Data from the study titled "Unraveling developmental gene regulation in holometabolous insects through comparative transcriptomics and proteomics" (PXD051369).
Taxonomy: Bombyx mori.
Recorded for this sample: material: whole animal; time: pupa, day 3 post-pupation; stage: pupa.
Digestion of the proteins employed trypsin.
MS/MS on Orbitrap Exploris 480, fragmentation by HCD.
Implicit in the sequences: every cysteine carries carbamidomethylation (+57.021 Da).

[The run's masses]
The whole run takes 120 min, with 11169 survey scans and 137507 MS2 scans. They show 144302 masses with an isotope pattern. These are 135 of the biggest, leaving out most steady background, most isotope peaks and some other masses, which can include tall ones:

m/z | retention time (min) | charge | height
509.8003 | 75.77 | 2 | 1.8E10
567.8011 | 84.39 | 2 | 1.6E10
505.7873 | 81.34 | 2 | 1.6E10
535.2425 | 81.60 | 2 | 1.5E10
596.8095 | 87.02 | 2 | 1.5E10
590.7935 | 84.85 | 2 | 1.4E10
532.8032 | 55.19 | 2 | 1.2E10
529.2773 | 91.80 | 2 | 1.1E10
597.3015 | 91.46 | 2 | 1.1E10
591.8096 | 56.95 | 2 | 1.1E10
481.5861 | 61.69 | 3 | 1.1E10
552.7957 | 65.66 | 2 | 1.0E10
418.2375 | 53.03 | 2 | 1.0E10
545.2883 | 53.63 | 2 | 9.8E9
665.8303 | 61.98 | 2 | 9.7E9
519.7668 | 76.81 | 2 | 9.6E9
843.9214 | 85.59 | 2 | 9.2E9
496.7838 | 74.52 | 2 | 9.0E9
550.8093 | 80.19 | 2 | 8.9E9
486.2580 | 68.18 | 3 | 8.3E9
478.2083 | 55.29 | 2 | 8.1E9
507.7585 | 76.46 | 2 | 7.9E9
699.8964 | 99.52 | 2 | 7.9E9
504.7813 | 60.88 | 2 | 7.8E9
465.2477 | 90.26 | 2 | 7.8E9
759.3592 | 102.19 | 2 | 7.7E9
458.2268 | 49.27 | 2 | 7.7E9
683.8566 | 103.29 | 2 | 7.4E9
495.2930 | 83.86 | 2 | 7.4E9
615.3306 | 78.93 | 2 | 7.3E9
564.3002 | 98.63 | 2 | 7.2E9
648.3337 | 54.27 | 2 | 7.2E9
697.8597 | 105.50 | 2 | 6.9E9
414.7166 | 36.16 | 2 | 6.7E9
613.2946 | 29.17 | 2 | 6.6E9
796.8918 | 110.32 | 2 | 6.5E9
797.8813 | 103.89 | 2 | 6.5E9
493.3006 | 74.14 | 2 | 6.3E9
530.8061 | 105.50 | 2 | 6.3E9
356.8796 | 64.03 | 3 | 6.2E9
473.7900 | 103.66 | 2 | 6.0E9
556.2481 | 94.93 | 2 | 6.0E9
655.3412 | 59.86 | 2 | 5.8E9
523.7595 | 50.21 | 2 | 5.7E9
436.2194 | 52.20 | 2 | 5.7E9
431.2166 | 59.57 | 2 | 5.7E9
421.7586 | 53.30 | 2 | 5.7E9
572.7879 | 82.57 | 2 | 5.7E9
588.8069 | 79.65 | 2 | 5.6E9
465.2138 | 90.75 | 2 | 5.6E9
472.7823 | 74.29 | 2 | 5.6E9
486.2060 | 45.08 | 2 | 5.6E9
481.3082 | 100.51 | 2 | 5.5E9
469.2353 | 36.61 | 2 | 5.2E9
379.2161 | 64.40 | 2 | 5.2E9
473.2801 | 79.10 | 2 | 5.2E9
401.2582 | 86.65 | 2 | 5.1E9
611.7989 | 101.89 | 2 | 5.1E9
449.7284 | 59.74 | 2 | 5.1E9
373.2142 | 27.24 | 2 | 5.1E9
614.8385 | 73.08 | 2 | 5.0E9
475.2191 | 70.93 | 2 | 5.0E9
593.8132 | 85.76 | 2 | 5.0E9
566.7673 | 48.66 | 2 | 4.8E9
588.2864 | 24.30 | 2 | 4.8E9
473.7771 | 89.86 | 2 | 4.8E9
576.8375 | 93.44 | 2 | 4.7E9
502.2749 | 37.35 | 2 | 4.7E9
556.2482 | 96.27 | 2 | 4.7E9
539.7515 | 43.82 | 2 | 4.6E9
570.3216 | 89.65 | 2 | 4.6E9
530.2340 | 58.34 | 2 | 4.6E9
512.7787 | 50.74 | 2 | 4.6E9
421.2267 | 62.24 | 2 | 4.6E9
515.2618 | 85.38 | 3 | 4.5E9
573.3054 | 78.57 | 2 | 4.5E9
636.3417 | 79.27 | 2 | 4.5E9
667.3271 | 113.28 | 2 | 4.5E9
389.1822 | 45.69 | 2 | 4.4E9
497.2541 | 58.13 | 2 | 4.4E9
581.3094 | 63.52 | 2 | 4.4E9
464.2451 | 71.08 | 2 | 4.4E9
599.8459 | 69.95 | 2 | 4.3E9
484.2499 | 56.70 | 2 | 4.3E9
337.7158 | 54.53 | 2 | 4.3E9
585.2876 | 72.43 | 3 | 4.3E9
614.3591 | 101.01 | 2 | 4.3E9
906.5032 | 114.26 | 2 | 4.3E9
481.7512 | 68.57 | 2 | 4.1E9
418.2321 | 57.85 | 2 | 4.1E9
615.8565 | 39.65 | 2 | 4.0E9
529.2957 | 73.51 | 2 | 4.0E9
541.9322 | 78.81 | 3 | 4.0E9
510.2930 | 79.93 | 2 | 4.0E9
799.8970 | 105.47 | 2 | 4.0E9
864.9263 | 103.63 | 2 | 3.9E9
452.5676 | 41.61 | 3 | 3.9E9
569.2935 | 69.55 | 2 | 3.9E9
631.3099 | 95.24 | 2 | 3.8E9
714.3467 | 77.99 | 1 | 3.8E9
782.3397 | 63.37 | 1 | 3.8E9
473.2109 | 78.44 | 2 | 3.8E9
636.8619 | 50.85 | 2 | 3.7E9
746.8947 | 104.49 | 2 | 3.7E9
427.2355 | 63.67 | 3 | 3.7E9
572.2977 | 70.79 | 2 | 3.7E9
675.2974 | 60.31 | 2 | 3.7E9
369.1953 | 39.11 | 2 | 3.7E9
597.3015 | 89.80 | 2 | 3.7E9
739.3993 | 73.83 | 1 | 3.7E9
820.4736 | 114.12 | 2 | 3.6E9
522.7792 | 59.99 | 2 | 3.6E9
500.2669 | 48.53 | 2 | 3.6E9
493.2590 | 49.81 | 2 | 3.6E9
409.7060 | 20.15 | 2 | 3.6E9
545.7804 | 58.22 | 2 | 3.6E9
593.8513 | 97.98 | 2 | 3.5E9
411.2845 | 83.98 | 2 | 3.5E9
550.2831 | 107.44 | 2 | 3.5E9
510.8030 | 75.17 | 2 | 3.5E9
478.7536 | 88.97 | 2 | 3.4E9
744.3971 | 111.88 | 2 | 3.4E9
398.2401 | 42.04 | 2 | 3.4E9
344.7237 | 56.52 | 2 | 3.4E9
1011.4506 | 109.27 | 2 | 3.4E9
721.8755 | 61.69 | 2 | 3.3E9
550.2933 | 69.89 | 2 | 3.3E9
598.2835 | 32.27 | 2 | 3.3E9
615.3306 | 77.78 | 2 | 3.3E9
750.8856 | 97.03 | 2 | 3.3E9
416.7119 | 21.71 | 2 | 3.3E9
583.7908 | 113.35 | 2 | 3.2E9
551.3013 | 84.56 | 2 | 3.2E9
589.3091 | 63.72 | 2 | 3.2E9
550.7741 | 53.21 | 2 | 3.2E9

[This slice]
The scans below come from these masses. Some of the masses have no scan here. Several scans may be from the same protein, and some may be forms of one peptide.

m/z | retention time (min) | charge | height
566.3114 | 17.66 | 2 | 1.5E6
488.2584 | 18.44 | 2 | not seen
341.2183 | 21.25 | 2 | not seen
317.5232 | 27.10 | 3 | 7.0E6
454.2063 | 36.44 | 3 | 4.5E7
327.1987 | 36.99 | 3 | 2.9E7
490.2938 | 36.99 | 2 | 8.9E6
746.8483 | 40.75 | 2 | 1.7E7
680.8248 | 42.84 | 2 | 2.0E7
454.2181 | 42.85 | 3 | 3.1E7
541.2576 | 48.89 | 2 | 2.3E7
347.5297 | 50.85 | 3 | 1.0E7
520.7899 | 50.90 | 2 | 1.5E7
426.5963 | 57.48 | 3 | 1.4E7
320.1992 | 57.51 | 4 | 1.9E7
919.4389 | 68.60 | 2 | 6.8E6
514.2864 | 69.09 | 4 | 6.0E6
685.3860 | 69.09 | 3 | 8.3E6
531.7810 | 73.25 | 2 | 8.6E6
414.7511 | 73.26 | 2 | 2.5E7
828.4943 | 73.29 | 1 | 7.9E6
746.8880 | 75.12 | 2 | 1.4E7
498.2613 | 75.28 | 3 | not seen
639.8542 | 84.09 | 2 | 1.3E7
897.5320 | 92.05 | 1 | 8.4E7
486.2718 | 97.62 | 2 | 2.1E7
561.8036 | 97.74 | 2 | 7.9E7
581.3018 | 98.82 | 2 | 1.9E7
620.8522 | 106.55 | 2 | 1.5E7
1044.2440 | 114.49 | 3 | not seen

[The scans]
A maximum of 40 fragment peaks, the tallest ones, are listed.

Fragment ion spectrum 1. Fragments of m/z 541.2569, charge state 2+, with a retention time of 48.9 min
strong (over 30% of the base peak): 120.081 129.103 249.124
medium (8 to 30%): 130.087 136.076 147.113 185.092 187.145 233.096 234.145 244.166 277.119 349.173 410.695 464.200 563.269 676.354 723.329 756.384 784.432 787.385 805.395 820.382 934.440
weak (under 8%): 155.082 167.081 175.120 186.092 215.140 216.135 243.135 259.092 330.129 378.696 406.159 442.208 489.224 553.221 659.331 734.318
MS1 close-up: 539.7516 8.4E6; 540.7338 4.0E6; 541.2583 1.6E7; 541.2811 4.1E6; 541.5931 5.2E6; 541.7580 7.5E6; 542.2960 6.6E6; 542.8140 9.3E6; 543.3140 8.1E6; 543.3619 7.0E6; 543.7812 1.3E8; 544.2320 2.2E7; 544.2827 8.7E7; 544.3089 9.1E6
Candidate: FEEIVDDSK
Confidence: confident
What each peak is: y1 = 147.113 | y2 = 234.145 | y3 = 349.173 | y4 = 464.200 | y5 = 563.269 | y6 = 676.354 | y7 = 805.395 | y8 = 934.440 | b2 = 277.119 | b3 = 406.159 | y1-H2O = 129.103 | y1-NH3 = 130.087 | y2-H2O = 216.135 | y6-NH3 = 659.331 | y7-H2O = 787.385 | a2 = 249.124 | int EI-CO = 215.140 | int EI = 243.135 | int EE = 259.092 | int VDD = 330.129 | imm. F = 120.081

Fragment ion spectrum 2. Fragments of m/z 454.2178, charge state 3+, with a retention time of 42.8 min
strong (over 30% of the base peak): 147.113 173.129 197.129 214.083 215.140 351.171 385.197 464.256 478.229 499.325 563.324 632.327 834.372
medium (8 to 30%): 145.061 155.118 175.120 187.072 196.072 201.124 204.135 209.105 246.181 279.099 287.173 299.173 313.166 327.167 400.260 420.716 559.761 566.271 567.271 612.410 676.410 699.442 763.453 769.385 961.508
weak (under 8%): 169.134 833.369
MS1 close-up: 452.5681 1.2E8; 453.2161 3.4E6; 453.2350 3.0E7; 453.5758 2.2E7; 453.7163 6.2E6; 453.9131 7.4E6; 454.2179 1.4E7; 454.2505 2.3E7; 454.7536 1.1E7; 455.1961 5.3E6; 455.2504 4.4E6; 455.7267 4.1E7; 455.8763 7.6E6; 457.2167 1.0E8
Candidate: EIYDAHGEEGLK
Confidence: confident
What each peak is: y1 = 147.113 | y6 = 632.327 | y7 = 769.385 | y7++ = 385.197 | y8++ = 420.716 | y9++ = 478.229 | y10++ = 559.761 | a2 = 215.140

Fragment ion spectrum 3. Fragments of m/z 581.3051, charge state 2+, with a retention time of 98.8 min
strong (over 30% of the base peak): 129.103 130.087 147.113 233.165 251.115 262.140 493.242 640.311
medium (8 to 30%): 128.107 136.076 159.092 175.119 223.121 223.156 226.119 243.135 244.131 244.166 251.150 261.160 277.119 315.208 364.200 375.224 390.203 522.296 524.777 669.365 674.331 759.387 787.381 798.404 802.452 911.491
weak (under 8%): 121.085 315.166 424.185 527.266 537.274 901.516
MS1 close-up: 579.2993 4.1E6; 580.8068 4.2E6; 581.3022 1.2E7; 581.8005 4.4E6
Candidate: [+42.0106]-AHLEFFIDK
Confidence: probable
What each peak is: y1 = 147.113 | y2 = 262.140 | y3 = 375.224 | y4 = 522.296 | y5 = 669.365 | y6 = 798.404 | y7 = 911.491 | y8++ = 524.777 | b2 = 251.115 | b3 = 364.200 | b4 = 493.242 | b5 = 640.311 | b6 = 787.381 | y1-H2O = 129.103 | y1-NH3 = 130.087 | y2-H2O = 244.131 | a2 = 223.121 | a6 = 759.387 | int HL-CO = 223.156 | int FI-CO = 233.165 | int LE = 243.135 | int HL = 251.150 | int FI = 261.160 | int EF = 277.119 | int LEF = 390.203 | int EFF = 424.185 | int HLEF = 527.266 | int LEFF = 537.274

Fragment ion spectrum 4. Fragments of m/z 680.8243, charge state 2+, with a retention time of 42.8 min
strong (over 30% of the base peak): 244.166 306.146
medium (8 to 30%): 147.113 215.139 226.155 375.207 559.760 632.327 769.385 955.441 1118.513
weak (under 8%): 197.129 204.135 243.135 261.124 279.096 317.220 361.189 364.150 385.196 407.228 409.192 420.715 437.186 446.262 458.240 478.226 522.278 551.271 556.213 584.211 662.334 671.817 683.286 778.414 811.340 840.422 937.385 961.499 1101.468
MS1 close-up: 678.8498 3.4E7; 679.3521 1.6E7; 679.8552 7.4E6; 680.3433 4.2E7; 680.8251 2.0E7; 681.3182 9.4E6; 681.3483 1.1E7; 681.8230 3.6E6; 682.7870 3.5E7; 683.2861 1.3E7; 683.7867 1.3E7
The same neutral mass as scan 2, in a different charge state and at about the same time. Recurring here: scan 2's y1, y6, y7, y7++, y8++, y9++ and y10++.
Candidate: EIYDAHGEEGLK
Confidence: confident
What each peak is: y1 = 147.113 | y3 = 317.220 | y4 = 446.262 | y6 = 632.327 | y7 = 769.385 | y7++ = 385.196 | y8 = 840.422 | y8++ = 420.715 | y9 = 955.441 | y9++ = 478.226 | y10 = 1118.513 | y10++ = 559.760 | b2 = 243.135 | a2 = 215.139 | prec-H2O++ = 671.817

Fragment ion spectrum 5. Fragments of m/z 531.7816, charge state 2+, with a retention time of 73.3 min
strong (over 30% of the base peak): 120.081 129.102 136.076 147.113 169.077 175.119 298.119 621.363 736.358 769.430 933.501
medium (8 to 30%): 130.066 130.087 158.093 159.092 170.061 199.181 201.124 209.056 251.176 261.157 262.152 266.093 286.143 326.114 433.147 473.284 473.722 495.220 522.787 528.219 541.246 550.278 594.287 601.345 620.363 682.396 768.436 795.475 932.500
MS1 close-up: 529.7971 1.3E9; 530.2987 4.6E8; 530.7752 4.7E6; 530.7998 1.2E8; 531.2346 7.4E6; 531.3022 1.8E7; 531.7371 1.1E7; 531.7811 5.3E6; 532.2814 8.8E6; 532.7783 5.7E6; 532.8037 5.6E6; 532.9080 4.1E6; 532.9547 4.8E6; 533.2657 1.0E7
Candidate: EGHSLLSGIK with a sodium ion in place of a proton (+21.982 Da) (unlocalised)
Confidence: possible
What each peak is: y1 = 147.113 | b2 = 209.056 | b4 = 433.147 | y1-H2O = 129.102 | y1-NH3 = 130.087 | b5-H2O = 528.219

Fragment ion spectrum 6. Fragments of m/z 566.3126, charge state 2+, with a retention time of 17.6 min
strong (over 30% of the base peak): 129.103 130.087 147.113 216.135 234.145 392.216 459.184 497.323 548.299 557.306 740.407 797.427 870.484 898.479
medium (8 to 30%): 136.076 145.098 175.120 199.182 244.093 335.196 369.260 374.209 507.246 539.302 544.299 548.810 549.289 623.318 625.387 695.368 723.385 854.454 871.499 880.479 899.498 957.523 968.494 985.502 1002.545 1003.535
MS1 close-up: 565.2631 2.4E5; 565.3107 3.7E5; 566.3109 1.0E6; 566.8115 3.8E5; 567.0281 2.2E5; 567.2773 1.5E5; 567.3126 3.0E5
Candidate: RVIQQDGTSK
Confidence: confident
What each peak is: y1 = 147.113 | y2 = 234.145 | y3 = 335.196 | y4 = 392.216 | y5 = 507.246 | b3 = 369.260 | b4 = 497.323 | b5 = 625.387 | b6 = 740.407 | b7 = 797.427 | b8 = 898.479 | b9 = 985.502 | y1-H2O = 129.103 | y1-NH3 = 130.087 | y2-H2O = 216.135 | y4-H2O = 374.209 | b6-NH3 = 723.385 | b8-H2O = 880.479 | b9-NH3 = 968.494 | a8 = 870.484 | prec-H2O++ = 557.306 | int QD = 244.093

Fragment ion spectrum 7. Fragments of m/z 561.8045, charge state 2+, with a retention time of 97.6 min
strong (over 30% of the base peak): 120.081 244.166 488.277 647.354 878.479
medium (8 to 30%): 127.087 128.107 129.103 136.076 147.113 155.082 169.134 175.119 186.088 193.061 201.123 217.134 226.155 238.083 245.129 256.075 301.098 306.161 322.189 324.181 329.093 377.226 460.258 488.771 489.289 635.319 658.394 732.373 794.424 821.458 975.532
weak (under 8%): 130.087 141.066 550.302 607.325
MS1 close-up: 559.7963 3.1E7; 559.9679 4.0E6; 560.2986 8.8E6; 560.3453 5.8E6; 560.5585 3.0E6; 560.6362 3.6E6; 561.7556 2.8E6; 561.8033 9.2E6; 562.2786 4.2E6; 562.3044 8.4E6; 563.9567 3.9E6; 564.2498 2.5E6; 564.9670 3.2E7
Candidate: FPGYGLPFPK
Confidence: confident
What each peak is: y1 = 147.113 | y2 = 244.166 | y6 = 658.394 | y7 = 821.458 | y8 = 878.479 | y9 = 975.532 | b2 = 245.129 | b6 = 635.319 | b7 = 732.373 | y1-H2O = 129.103 | y1-NH3 = 130.087 | y2-H2O = 226.155 | a2 = 217.134 | a6 = 607.325 | int PG-CO = 127.087 | int PG = 155.082 | imm. F = 120.081 | imm. Y = 136.076

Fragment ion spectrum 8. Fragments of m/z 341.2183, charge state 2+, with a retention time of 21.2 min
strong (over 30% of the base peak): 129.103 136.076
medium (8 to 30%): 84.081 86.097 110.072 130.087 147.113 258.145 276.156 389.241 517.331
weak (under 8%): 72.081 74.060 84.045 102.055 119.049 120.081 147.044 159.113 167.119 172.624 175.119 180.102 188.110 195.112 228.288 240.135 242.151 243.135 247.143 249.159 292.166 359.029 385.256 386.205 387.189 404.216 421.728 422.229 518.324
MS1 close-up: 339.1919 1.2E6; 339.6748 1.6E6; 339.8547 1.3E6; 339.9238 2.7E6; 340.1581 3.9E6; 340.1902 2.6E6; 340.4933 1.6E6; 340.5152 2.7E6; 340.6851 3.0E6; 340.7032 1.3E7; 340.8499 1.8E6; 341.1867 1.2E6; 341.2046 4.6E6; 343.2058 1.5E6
Candidate: not identified

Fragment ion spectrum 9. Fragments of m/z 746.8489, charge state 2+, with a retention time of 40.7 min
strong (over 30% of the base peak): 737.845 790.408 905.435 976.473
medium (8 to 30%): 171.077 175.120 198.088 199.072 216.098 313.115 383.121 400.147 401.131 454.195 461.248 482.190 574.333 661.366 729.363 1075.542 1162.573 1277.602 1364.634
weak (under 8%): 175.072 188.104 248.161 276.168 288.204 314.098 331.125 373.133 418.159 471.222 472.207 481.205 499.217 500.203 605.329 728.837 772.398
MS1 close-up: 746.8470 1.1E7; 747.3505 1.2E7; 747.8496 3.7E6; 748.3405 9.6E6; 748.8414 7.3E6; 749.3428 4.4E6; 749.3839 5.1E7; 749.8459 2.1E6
Candidate: QSDSVADESIGQTR
Confidence: confident
What each peak is: y1 = 175.120 | y2 = 276.168 | y4 = 461.248 | y5 = 574.333 | y6 = 661.366 | y7 = 790.408 | y8 = 905.435 | y9 = 976.473 | y10 = 1075.542 | y11 = 1162.573 | y12 = 1277.602 | y13 = 1364.634 | b2 = 216.098 | b3 = 331.125 | b4 = 418.159 | y7-H2O = 772.398 | b2-H2O = 198.088 | b2-NH3 = 199.072 | b3-H2O = 313.115 | b3-NH3 = 314.098 | b4-H2O = 400.147 | b4-NH3 = 401.131 | b5-H2O = 499.217 | b5-NH3 = 500.203 | a2 = 188.104 | prec-H2O++ = 737.845

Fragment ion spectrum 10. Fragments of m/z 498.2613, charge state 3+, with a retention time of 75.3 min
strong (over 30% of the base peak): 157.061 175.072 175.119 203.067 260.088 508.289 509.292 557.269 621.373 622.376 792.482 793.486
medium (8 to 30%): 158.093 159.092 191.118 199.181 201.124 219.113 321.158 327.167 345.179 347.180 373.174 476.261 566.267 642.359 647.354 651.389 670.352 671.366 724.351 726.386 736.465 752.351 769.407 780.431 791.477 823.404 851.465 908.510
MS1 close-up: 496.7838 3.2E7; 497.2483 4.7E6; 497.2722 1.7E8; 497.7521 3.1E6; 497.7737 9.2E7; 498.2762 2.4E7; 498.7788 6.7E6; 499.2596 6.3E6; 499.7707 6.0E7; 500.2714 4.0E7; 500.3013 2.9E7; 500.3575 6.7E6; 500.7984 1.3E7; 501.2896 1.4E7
Candidate: RPSSELVDLDSFK
Confidence: probable
What each peak is: y6 = 724.351 | b5 = 557.269 | b6 = 670.352 | b6-NH3++ = 327.167 | a6 = 642.359

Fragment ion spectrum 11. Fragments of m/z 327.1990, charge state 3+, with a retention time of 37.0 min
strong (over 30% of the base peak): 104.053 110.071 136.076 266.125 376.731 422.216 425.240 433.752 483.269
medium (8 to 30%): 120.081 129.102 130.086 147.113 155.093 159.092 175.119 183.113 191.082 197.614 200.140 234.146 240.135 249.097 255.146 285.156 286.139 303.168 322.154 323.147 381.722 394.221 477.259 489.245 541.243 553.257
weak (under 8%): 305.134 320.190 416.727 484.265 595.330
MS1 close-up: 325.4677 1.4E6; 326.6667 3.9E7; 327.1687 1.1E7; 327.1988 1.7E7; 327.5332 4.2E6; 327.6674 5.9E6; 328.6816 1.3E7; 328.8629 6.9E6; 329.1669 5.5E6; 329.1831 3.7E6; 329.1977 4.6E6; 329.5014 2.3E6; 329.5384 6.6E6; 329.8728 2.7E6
Candidate: LNLRPNPR
Confidence: confident
What each peak is: y1 = 175.119 | y4 = 483.269 | y5++ = 320.190 | y6++ = 376.731 | y7++ = 433.752 | y2-NH3 = 255.146 | y7-NH3++ = 425.240 | a2 = 200.140

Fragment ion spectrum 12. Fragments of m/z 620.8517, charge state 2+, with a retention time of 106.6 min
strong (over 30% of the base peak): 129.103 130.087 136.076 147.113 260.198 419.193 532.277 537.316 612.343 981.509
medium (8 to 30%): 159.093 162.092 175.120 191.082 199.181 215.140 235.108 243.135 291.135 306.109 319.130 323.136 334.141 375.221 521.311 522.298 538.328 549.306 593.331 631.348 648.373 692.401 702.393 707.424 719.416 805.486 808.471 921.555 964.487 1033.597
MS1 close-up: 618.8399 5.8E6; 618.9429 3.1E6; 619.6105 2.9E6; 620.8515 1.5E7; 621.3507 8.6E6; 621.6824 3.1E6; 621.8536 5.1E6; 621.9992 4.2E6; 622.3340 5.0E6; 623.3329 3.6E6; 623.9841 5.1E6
Candidate: KGDLLVAFDIK and a sodium ion in place of a proton (+21.982 Da), position not fixed by the fragments
Confidence: probable
What each peak is: y1 = 147.113 | y2 = 260.198 | y3 = 375.221 | y4 = 522.298 | y5 = 593.331 | y6 = 692.401 | y7 = 805.486 | b3 = 323.136 | b5 = 549.306 | b6 = 648.373 | b7 = 719.416 | b9 = 981.509 | y1-H2O = 129.103 | y1-NH3 = 130.087 | b3-NH3 = 306.109 | b4-NH3 = 419.193 | b5-NH3 = 532.277 | b6-NH3 = 631.348 | b7-NH3 = 702.393 | b9-NH3 = 964.487 | a5 = 521.311 | prec-NH3++ = 612.343 | int AFD = 334.141

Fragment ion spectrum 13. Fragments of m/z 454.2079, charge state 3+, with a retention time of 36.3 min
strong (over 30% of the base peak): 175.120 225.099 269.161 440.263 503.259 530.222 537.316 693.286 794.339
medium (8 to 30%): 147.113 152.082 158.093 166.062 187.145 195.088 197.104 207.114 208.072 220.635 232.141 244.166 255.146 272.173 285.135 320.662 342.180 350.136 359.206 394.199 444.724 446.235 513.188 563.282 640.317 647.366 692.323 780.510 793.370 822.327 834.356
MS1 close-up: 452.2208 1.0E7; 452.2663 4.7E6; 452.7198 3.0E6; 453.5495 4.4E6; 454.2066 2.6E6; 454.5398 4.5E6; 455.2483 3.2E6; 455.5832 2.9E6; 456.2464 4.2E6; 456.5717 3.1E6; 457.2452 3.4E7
Candidate: SHSFDFHGSPSR
Confidence: confident
What each peak is: y1 = 175.120 | y3 = 359.206 | y4 = 446.235 | y5 = 503.259 | y6 = 640.317 | y6++ = 320.662 | y7++ = 394.199 | b2 = 225.099 | y1-NH3 = 158.093 | y3-NH3 = 342.180 | a2 = 197.104 | int SFD = 350.136
Probable co-eluting peptide: REEDYEPPAPR (3+, m/z 453.55): y2 = 272.173 | y4 = 440.263 | b4 = 530.222 | y5 = 537.316 | b5 = 693.286 | b6 = 822.327

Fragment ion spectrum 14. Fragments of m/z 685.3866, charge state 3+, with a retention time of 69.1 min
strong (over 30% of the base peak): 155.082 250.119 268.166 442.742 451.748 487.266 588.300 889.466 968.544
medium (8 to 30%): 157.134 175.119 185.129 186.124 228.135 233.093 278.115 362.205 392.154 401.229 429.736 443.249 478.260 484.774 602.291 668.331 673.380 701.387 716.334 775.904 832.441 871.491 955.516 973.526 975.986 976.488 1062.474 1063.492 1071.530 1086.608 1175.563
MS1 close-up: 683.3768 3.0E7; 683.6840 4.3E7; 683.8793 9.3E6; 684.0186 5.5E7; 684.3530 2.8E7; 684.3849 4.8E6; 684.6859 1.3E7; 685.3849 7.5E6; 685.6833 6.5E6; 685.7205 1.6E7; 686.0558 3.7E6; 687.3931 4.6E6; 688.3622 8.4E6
Candidate: LATHLHQTAIPGILPENTK
Confidence: confident
What each peak is: y3 = 362.205 | y5 = 588.300 | y6 = 701.387 | y8 = 871.491 | y9 = 968.544 | y9++ = 484.774 | b2 = 185.129 | b6 = 673.380 | b8++ = 451.748 | b9 = 973.526 | b9++ = 487.266 | b10 = 1086.608 | b3-H2O = 268.166 | b8-H2O++ = 442.742 | b9-H2O = 955.516 | b9-H2O++ = 478.260 | a2 = 157.134 | int PG = 155.082

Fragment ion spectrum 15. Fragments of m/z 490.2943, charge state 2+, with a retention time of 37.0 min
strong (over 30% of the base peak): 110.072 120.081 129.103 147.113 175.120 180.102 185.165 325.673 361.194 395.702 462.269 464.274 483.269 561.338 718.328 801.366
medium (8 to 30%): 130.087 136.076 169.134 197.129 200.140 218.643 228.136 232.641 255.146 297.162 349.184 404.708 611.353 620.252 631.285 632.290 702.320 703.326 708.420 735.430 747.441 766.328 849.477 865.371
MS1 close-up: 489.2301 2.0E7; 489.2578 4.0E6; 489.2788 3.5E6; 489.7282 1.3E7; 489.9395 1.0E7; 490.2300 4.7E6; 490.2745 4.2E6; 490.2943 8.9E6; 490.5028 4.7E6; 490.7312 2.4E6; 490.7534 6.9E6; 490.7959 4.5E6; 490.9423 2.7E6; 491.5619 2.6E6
Candidate: LNLRPNPR
Confidence: confident
What each peak is: y1 = 175.120 | y4 = 483.269 | b2 = 228.136 | b6 = 708.420 | y2-NH3 = 255.146 | y6-NH3 = 735.430 | y7-NH3 = 849.477 | a2 = 200.140
Probable co-eluting peptide: RLGHEGASVVISSR (3+, m/z 489.94): y3 = 349.184 | y4 = 462.269 | b4 = 464.274 | y5 = 561.338 | y7 = 747.441

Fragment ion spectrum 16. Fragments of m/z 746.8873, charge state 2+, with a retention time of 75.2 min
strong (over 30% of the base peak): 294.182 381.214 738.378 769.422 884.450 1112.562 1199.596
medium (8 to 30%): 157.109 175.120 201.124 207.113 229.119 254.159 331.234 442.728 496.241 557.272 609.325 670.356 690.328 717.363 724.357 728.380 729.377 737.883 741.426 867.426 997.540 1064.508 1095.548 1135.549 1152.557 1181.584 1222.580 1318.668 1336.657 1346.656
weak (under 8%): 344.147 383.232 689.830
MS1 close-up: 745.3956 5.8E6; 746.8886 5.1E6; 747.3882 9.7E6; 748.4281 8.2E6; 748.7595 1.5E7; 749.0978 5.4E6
Same neutral mass as scan 10, in a different charge state and at about the same time. Shared peaks include that scan's b5, b6 and y6.
Candidate: RPSSELVDLDSFK
Confidence: confident
What each peak is: y2 = 294.182 | y3 = 381.214 | y4 = 496.241 | y5 = 609.325 | y6 = 724.357 | y12 = 1336.657 | b2 = 254.159 | b5 = 557.272 | b6 = 670.356 | b7 = 769.422 | b8 = 884.450 | b8++ = 442.728 | b9 = 997.540 | b10 = 1112.562 | b11 = 1199.596 | b12 = 1346.656 | y10-NH3 = 1135.549 | y11-NH3 = 1222.580 | y12-H2O = 1318.668 | b8-NH3 = 867.426 | b10-NH3 = 1095.548 | b11-H2O = 1181.584 | a7 = 741.426 | prec-H2O++ = 737.883 | prec-NH3++ = 738.378 | int DL-CO = 201.124 | int DL = 229.119 | int DLD = 344.147

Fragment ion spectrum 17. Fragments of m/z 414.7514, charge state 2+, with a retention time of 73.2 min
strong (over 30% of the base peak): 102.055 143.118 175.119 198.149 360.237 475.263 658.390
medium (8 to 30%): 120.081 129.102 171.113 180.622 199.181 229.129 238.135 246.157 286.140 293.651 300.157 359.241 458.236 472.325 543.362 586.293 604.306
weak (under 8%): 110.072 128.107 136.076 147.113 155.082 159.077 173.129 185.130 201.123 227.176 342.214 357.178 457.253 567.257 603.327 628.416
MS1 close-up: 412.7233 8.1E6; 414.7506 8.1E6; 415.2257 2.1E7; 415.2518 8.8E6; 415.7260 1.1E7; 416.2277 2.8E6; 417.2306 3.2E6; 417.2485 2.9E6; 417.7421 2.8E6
Candidate: GLDALIAR
Confidence: confident
What each peak is: y1 = 175.119 | y2 = 246.157 | y3 = 359.241 | y4 = 472.325 | y5 = 543.362 | y6 = 658.390 | b2 = 171.113 | b3 = 286.140 | b4 = 357.178 | y2-NH3 = 229.129 | y3-NH3 = 342.214 | a2 = 143.118 | int AL = 185.130 | int LI-CO = 199.181 | int LI = 227.176 | int LDA = 300.157

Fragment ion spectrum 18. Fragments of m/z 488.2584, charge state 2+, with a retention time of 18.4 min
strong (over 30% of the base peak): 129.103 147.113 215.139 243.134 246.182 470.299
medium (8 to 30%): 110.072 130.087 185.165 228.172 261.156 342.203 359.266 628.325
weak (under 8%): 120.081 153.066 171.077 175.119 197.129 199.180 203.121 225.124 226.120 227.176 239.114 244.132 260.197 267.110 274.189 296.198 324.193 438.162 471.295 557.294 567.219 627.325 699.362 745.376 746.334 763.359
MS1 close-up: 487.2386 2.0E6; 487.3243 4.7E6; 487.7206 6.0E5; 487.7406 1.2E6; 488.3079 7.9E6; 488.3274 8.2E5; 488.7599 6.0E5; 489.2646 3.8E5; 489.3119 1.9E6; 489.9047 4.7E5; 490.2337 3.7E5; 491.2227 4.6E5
Candidate: VIQQDGTSK
Confidence: likely
Close rivals: LVTTGNENK - unlikely
Another sequence also explains some of the peaks.
What each peak is, assuming the first: y1 = 147.113 | y7 = 763.359 | y1-H2O = 129.103 | y1-NH3 = 130.087 | y7-NH3 = 746.334 | b3-NH3 = 324.193 | a2 = 185.165

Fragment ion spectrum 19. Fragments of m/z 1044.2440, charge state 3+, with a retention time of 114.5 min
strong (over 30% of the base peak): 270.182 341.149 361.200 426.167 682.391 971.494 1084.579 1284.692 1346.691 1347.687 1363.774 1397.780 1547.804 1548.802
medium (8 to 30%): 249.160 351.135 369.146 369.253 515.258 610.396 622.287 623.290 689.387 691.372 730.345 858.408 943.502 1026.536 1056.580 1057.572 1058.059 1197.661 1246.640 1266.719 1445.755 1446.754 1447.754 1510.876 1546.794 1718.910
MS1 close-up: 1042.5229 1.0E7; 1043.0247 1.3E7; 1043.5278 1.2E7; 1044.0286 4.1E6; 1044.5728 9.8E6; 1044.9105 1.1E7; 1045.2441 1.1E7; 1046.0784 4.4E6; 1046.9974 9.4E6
Candidate: unassigned

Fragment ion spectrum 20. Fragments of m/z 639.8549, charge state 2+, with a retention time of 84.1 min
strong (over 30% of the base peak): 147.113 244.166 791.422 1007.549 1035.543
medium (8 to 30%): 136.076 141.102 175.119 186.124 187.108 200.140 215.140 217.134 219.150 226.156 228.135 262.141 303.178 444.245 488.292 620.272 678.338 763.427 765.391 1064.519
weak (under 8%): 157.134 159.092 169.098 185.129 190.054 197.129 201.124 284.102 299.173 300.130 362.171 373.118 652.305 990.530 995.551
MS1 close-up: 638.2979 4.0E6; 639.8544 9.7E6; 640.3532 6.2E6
Against scan 7, this peptide measures about 156.10 Da heavier. Shared peaks include that scan's y1 and y2. Moved by the same mass: scan 7's b6 to 791.422 (b7 here).
Candidate: RFPGYGLPFPK
Confidence: probable
What each peak is: y1 = 147.113 | y2 = 244.166 | y4 = 488.292 | b6 = 678.338 | b7 = 791.422 | b9 = 1035.543 | y2-H2O = 226.156 | a7 = 763.427 | a9 = 1007.549 | imm. Y = 136.076

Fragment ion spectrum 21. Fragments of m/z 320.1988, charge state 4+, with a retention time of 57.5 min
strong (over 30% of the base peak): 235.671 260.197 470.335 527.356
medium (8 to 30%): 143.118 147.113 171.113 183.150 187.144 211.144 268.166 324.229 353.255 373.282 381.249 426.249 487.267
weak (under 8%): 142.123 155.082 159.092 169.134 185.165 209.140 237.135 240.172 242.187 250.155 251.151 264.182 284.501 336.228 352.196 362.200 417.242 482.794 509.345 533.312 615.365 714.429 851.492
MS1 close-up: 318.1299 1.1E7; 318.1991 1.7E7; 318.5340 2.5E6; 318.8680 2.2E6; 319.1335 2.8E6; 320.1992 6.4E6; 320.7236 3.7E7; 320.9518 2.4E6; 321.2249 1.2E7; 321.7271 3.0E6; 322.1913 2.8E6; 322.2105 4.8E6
Candidate: VLTIHVKPGWK
Confidence: probable
What each peak is: y1 = 147.113 | y4 = 487.267 | y5 = 615.365 | y6 = 714.429 | y7 = 851.492 | y7++ = 426.249 | y7+++ = 284.501 | y8++ = 482.794 | y9++ = 533.312 | a2 = 185.165 | imm. W = 159.092

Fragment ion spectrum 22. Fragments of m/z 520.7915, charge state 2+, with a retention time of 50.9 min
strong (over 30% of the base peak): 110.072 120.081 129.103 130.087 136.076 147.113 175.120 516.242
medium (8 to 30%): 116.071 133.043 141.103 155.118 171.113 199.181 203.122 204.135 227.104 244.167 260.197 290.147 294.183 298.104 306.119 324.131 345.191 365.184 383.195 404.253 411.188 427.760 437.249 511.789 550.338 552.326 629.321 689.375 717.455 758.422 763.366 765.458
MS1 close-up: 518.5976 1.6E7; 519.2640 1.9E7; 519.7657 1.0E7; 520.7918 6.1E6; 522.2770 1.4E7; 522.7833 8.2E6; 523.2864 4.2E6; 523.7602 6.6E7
Candidate: EGHSLLSGIK
Confidence: confident
What each peak is: y1 = 147.113 | y2 = 260.197 | y4 = 404.253 | y7 = 717.455 | y8++ = 427.760 | b3 = 324.131 | y1-H2O = 129.103 | y1-NH3 = 130.087 | b3-H2O = 306.119 | prec-H2O++ = 511.789 | imm. H = 110.072

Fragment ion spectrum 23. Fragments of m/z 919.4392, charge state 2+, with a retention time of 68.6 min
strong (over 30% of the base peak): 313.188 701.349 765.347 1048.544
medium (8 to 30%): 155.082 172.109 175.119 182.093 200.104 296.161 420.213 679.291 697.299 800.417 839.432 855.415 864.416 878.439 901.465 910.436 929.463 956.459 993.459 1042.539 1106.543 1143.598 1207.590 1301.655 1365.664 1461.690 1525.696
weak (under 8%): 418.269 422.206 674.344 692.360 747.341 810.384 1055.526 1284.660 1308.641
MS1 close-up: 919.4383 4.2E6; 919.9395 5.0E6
Candidate: QALCGTTIEVPTM[+15.9949]SGEK
Confidence: confident
What each peak is: y4 = 420.213 | y7 = 765.347 | y8 = 864.416 | y9 = 993.459 | y10 = 1106.543 | y11 = 1207.590 | y12 = 1308.641 | y13 = 1365.664 | y14 = 1525.696 | y16++ = 855.415 | b2 = 200.104 | b3 = 313.188 | y7-CH4SO = 701.349 | y7-H2O = 747.341 | y8-CH4SO = 800.417 | y9-CH4SO = 929.463 | y10-CH4SO = 1042.539 | y11-CH4SO = 1143.598 | y13-CH4SO = 1301.655 | y14-CH4SO = 1461.690 | b2-H2O = 182.093 | b3-NH3 = 296.161 | b9-H2O = 956.459 | b10-H2O = 1055.526 | a2 = 172.109 | prec-H2O++ = 910.436

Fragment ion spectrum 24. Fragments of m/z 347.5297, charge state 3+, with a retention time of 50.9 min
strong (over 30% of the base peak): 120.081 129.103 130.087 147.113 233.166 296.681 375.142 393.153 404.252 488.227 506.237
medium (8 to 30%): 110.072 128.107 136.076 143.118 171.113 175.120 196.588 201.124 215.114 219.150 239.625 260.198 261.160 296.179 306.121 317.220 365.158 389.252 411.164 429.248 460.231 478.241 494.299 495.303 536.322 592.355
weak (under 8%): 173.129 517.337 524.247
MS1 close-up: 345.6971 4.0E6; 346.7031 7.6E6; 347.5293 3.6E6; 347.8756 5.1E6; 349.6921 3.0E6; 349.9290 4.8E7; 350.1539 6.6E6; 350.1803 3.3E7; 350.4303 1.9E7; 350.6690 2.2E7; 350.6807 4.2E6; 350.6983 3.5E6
Same neutral mass as scan 22, in a different charge state and at about the same time. The peaks in common include scan 22's y1, y2 and y4.
Candidate: EGHSLLSGIK
Confidence: confident
What each peak is: y1 = 147.113 | y2 = 260.198 | y3 = 317.220 | y4 = 404.252 | y5 = 517.337 | b4 = 411.164 | b5 = 524.247 | y1-H2O = 129.103 | y1-NH3 = 130.087 | b3-H2O = 306.121 | b4-H2O = 393.153 | b5-H2O = 506.237 | imm. H = 110.072

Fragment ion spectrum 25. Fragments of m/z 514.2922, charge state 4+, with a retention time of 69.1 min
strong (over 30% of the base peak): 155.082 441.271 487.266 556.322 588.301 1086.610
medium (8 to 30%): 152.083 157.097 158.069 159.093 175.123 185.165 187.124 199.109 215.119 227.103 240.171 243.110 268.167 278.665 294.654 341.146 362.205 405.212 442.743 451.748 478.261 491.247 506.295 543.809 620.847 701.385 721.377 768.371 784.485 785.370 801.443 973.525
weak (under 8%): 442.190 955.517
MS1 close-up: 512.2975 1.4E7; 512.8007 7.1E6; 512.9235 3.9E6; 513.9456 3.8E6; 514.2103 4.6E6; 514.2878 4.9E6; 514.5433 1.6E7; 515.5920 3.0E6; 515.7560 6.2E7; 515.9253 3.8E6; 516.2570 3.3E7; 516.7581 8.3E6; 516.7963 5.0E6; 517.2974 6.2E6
The same neutral mass as scan 14, in a different charge state and at about the same time. The peaks in common include scan 14's b8++, b9, b9++, b10, y3, y5 and y6.
Candidate: LATHLHQTAIPGILPENTK
Confidence: confident
What each peak is: y3 = 362.205 | y4 = 491.247 | y5 = 588.301 | y5++ = 294.654 | y6 = 701.385 | b7 = 801.443 | b8++ = 451.748 | b9 = 973.525 | b9++ = 487.266 | b10 = 1086.610 | b10++ = 543.809 | b12++ = 620.847 | b3-H2O = 268.167 | b8-H2O++ = 442.743 | b9-H2O = 955.517 | b9-H2O++ = 478.261 | int PG = 155.082 | int PE-CO = 199.109 | int PE = 227.103 | int PEN = 341.146

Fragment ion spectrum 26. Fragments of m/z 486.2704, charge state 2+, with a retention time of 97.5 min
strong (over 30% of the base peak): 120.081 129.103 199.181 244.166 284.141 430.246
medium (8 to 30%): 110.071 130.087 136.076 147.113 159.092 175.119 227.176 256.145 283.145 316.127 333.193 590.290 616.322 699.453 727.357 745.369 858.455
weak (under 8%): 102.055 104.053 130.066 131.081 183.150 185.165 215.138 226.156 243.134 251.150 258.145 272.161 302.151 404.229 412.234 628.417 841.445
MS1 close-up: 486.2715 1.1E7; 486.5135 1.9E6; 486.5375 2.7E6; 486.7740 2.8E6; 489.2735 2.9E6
Candidate: IIEWPWK
Confidence: confident
What each peak is: y1 = 147.113 | y2 = 333.193 | y3 = 430.246 | y4 = 616.322 | y5 = 745.369 | y6 = 858.455 | b2 = 227.176 | y1-H2O = 129.103 | y1-NH3 = 130.087 | y3-H2O = 412.234 | y5-H2O = 727.357 | a2 = 199.181 | int IE-CO = 215.138 | int IE = 243.134 | int WP-CO = 256.145 | int WP = 284.141 | imm. E = 102.055 | imm. W = 159.092

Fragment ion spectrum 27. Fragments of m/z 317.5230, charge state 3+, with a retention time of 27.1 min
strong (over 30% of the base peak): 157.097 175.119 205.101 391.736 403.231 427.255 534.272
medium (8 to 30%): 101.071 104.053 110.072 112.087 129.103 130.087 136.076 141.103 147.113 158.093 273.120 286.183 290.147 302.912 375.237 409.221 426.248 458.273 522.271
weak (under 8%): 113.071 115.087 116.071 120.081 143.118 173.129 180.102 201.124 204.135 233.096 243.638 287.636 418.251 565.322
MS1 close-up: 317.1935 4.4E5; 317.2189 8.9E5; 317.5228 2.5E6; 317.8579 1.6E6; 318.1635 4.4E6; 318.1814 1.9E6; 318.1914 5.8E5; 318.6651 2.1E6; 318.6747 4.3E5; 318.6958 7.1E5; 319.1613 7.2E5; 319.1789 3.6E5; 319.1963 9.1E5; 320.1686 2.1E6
Candidate: PASLRPGPR
Confidence: confident
What each peak is: y1 = 175.119 | y4 = 426.248 | y7++ = 391.736 | y8++ = 427.255 | y1-NH3 = 158.093 | y4-NH3 = 409.221 | y5-NH3 = 565.322 | y8-H2O++ = 418.251 | a2 = 141.103 | imm. R-NH3 = 112.087

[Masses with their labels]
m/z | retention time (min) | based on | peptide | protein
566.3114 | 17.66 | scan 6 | RVIQQDGTSK | DnaJ-5 (H6VTP5)
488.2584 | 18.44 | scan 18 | VIQQDGTSK (uncertain) | DnaJ-5 (H6VTP5), if the peptide is right
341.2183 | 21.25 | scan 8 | unknown | -
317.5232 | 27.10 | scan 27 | PASLRPGPR | Cuticle protein (A0A8R2LYH4)
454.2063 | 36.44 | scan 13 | SHSFDFHGSPSR | DnaJ-5 (H6VTP5)
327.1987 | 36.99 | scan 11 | LNLRPNPR | Cuticle protein (A0A8R2LYH4)
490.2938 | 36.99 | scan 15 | LNLRPNPR | Cuticle protein (A0A8R2LYH4)
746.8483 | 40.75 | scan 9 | QSDSVADESIGQTR | Cuticle protein (A0A8R2LYH4)
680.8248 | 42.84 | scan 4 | EIYDAHGEEGLK | DnaJ-5 (H6VTP5)
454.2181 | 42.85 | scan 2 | EIYDAHGEEGLK | DnaJ-5 (H6VTP5)
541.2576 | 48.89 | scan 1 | FEEIVDDSK | Cuticle protein (A0A8R2LYH4)
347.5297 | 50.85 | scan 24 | EGHSLLSGIK | Cuticle protein (A0A8R2LYH4)
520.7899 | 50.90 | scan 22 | EGHSLLSGIK | Cuticle protein (A0A8R2LYH4)
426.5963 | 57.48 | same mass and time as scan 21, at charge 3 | VLTIHVKPGWK | DnaJ-5 (H6VTP5)
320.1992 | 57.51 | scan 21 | VLTIHVKPGWK | DnaJ-5 (H6VTP5)
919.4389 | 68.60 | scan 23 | QALCGTTIEVPTM[+15.9949]SGEK | DnaJ-5 (H6VTP5)
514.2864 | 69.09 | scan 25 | LATHLHQTAIPGILPENTK | SLC41A/MgtE integral membrane domain-containing protein (A0A8R2RBY6)
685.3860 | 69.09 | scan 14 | LATHLHQTAIPGILPENTK | SLC41A/MgtE integral membrane domain-containing protein (A0A8R2RBY6)
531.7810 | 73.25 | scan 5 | EGHSLLSGIK with a sodium ion in place of a proton (+21.982 Da) (unlocalised) (only a guess) | Cuticle protein (A0A8R2LYH4), if the peptide is right
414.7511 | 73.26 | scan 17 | GLDALIAR | Cuticle protein (A0A8R2LYH4)
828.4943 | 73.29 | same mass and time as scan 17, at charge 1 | GLDALIAR | Cuticle protein (A0A8R2LYH4)
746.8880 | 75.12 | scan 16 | RPSSELVDLDSFK | Cuticle protein (A0A8R2LYH4)
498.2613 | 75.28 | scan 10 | RPSSELVDLDSFK | Cuticle protein (A0A8R2LYH4)
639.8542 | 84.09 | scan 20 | RFPGYGLPFPK | DnaJ-5 (H6VTP5)
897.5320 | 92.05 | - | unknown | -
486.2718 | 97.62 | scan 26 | IIEWPWK | SLC41A/MgtE integral membrane domain-containing protein (A0A8R2RBY6)
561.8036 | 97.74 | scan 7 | FPGYGLPFPK | DnaJ-5 (H6VTP5)
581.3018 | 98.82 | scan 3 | [+42.0106]-AHLEFFIDK | SLC41A/MgtE integral membrane domain-containing protein (A0A8R2RBY6)
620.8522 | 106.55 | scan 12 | KGDLLVAFDIK + a sodium ion in place of a proton (+21.982 Da) (site open) | DnaJ-5 (H6VTP5)
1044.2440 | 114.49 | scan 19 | unknown | -

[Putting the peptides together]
- Scans 1, 9, 10, 11, 15, 16, 17, 22, 24 and 27: 7 peptides of Cuticle protein (A0A8R2LYH4). These scans cover residues 274-287, 296-308, 355-373, 647-663 and 792-799 of its 822 residues. Scan 5 may belong here too.
- Scans 2, 4, 6, 7, 12, 13, 20, 21 and 23: 8 peptides of DnaJ-5 (H6VTP5). These scans cover residues 62-73, 155-166, 199-208, 213-223, 274-290, 307-317 and 322-332 of its 351 residues. Scan 18 may belong here too.
- Scans 3, 14, 25 and 26: 3 peptides of SLC41A/MgtE integral membrane domain-containing protein (A0A8R2RBY6). These scans cover residues 2-10 and 344-369 of its 485 residues.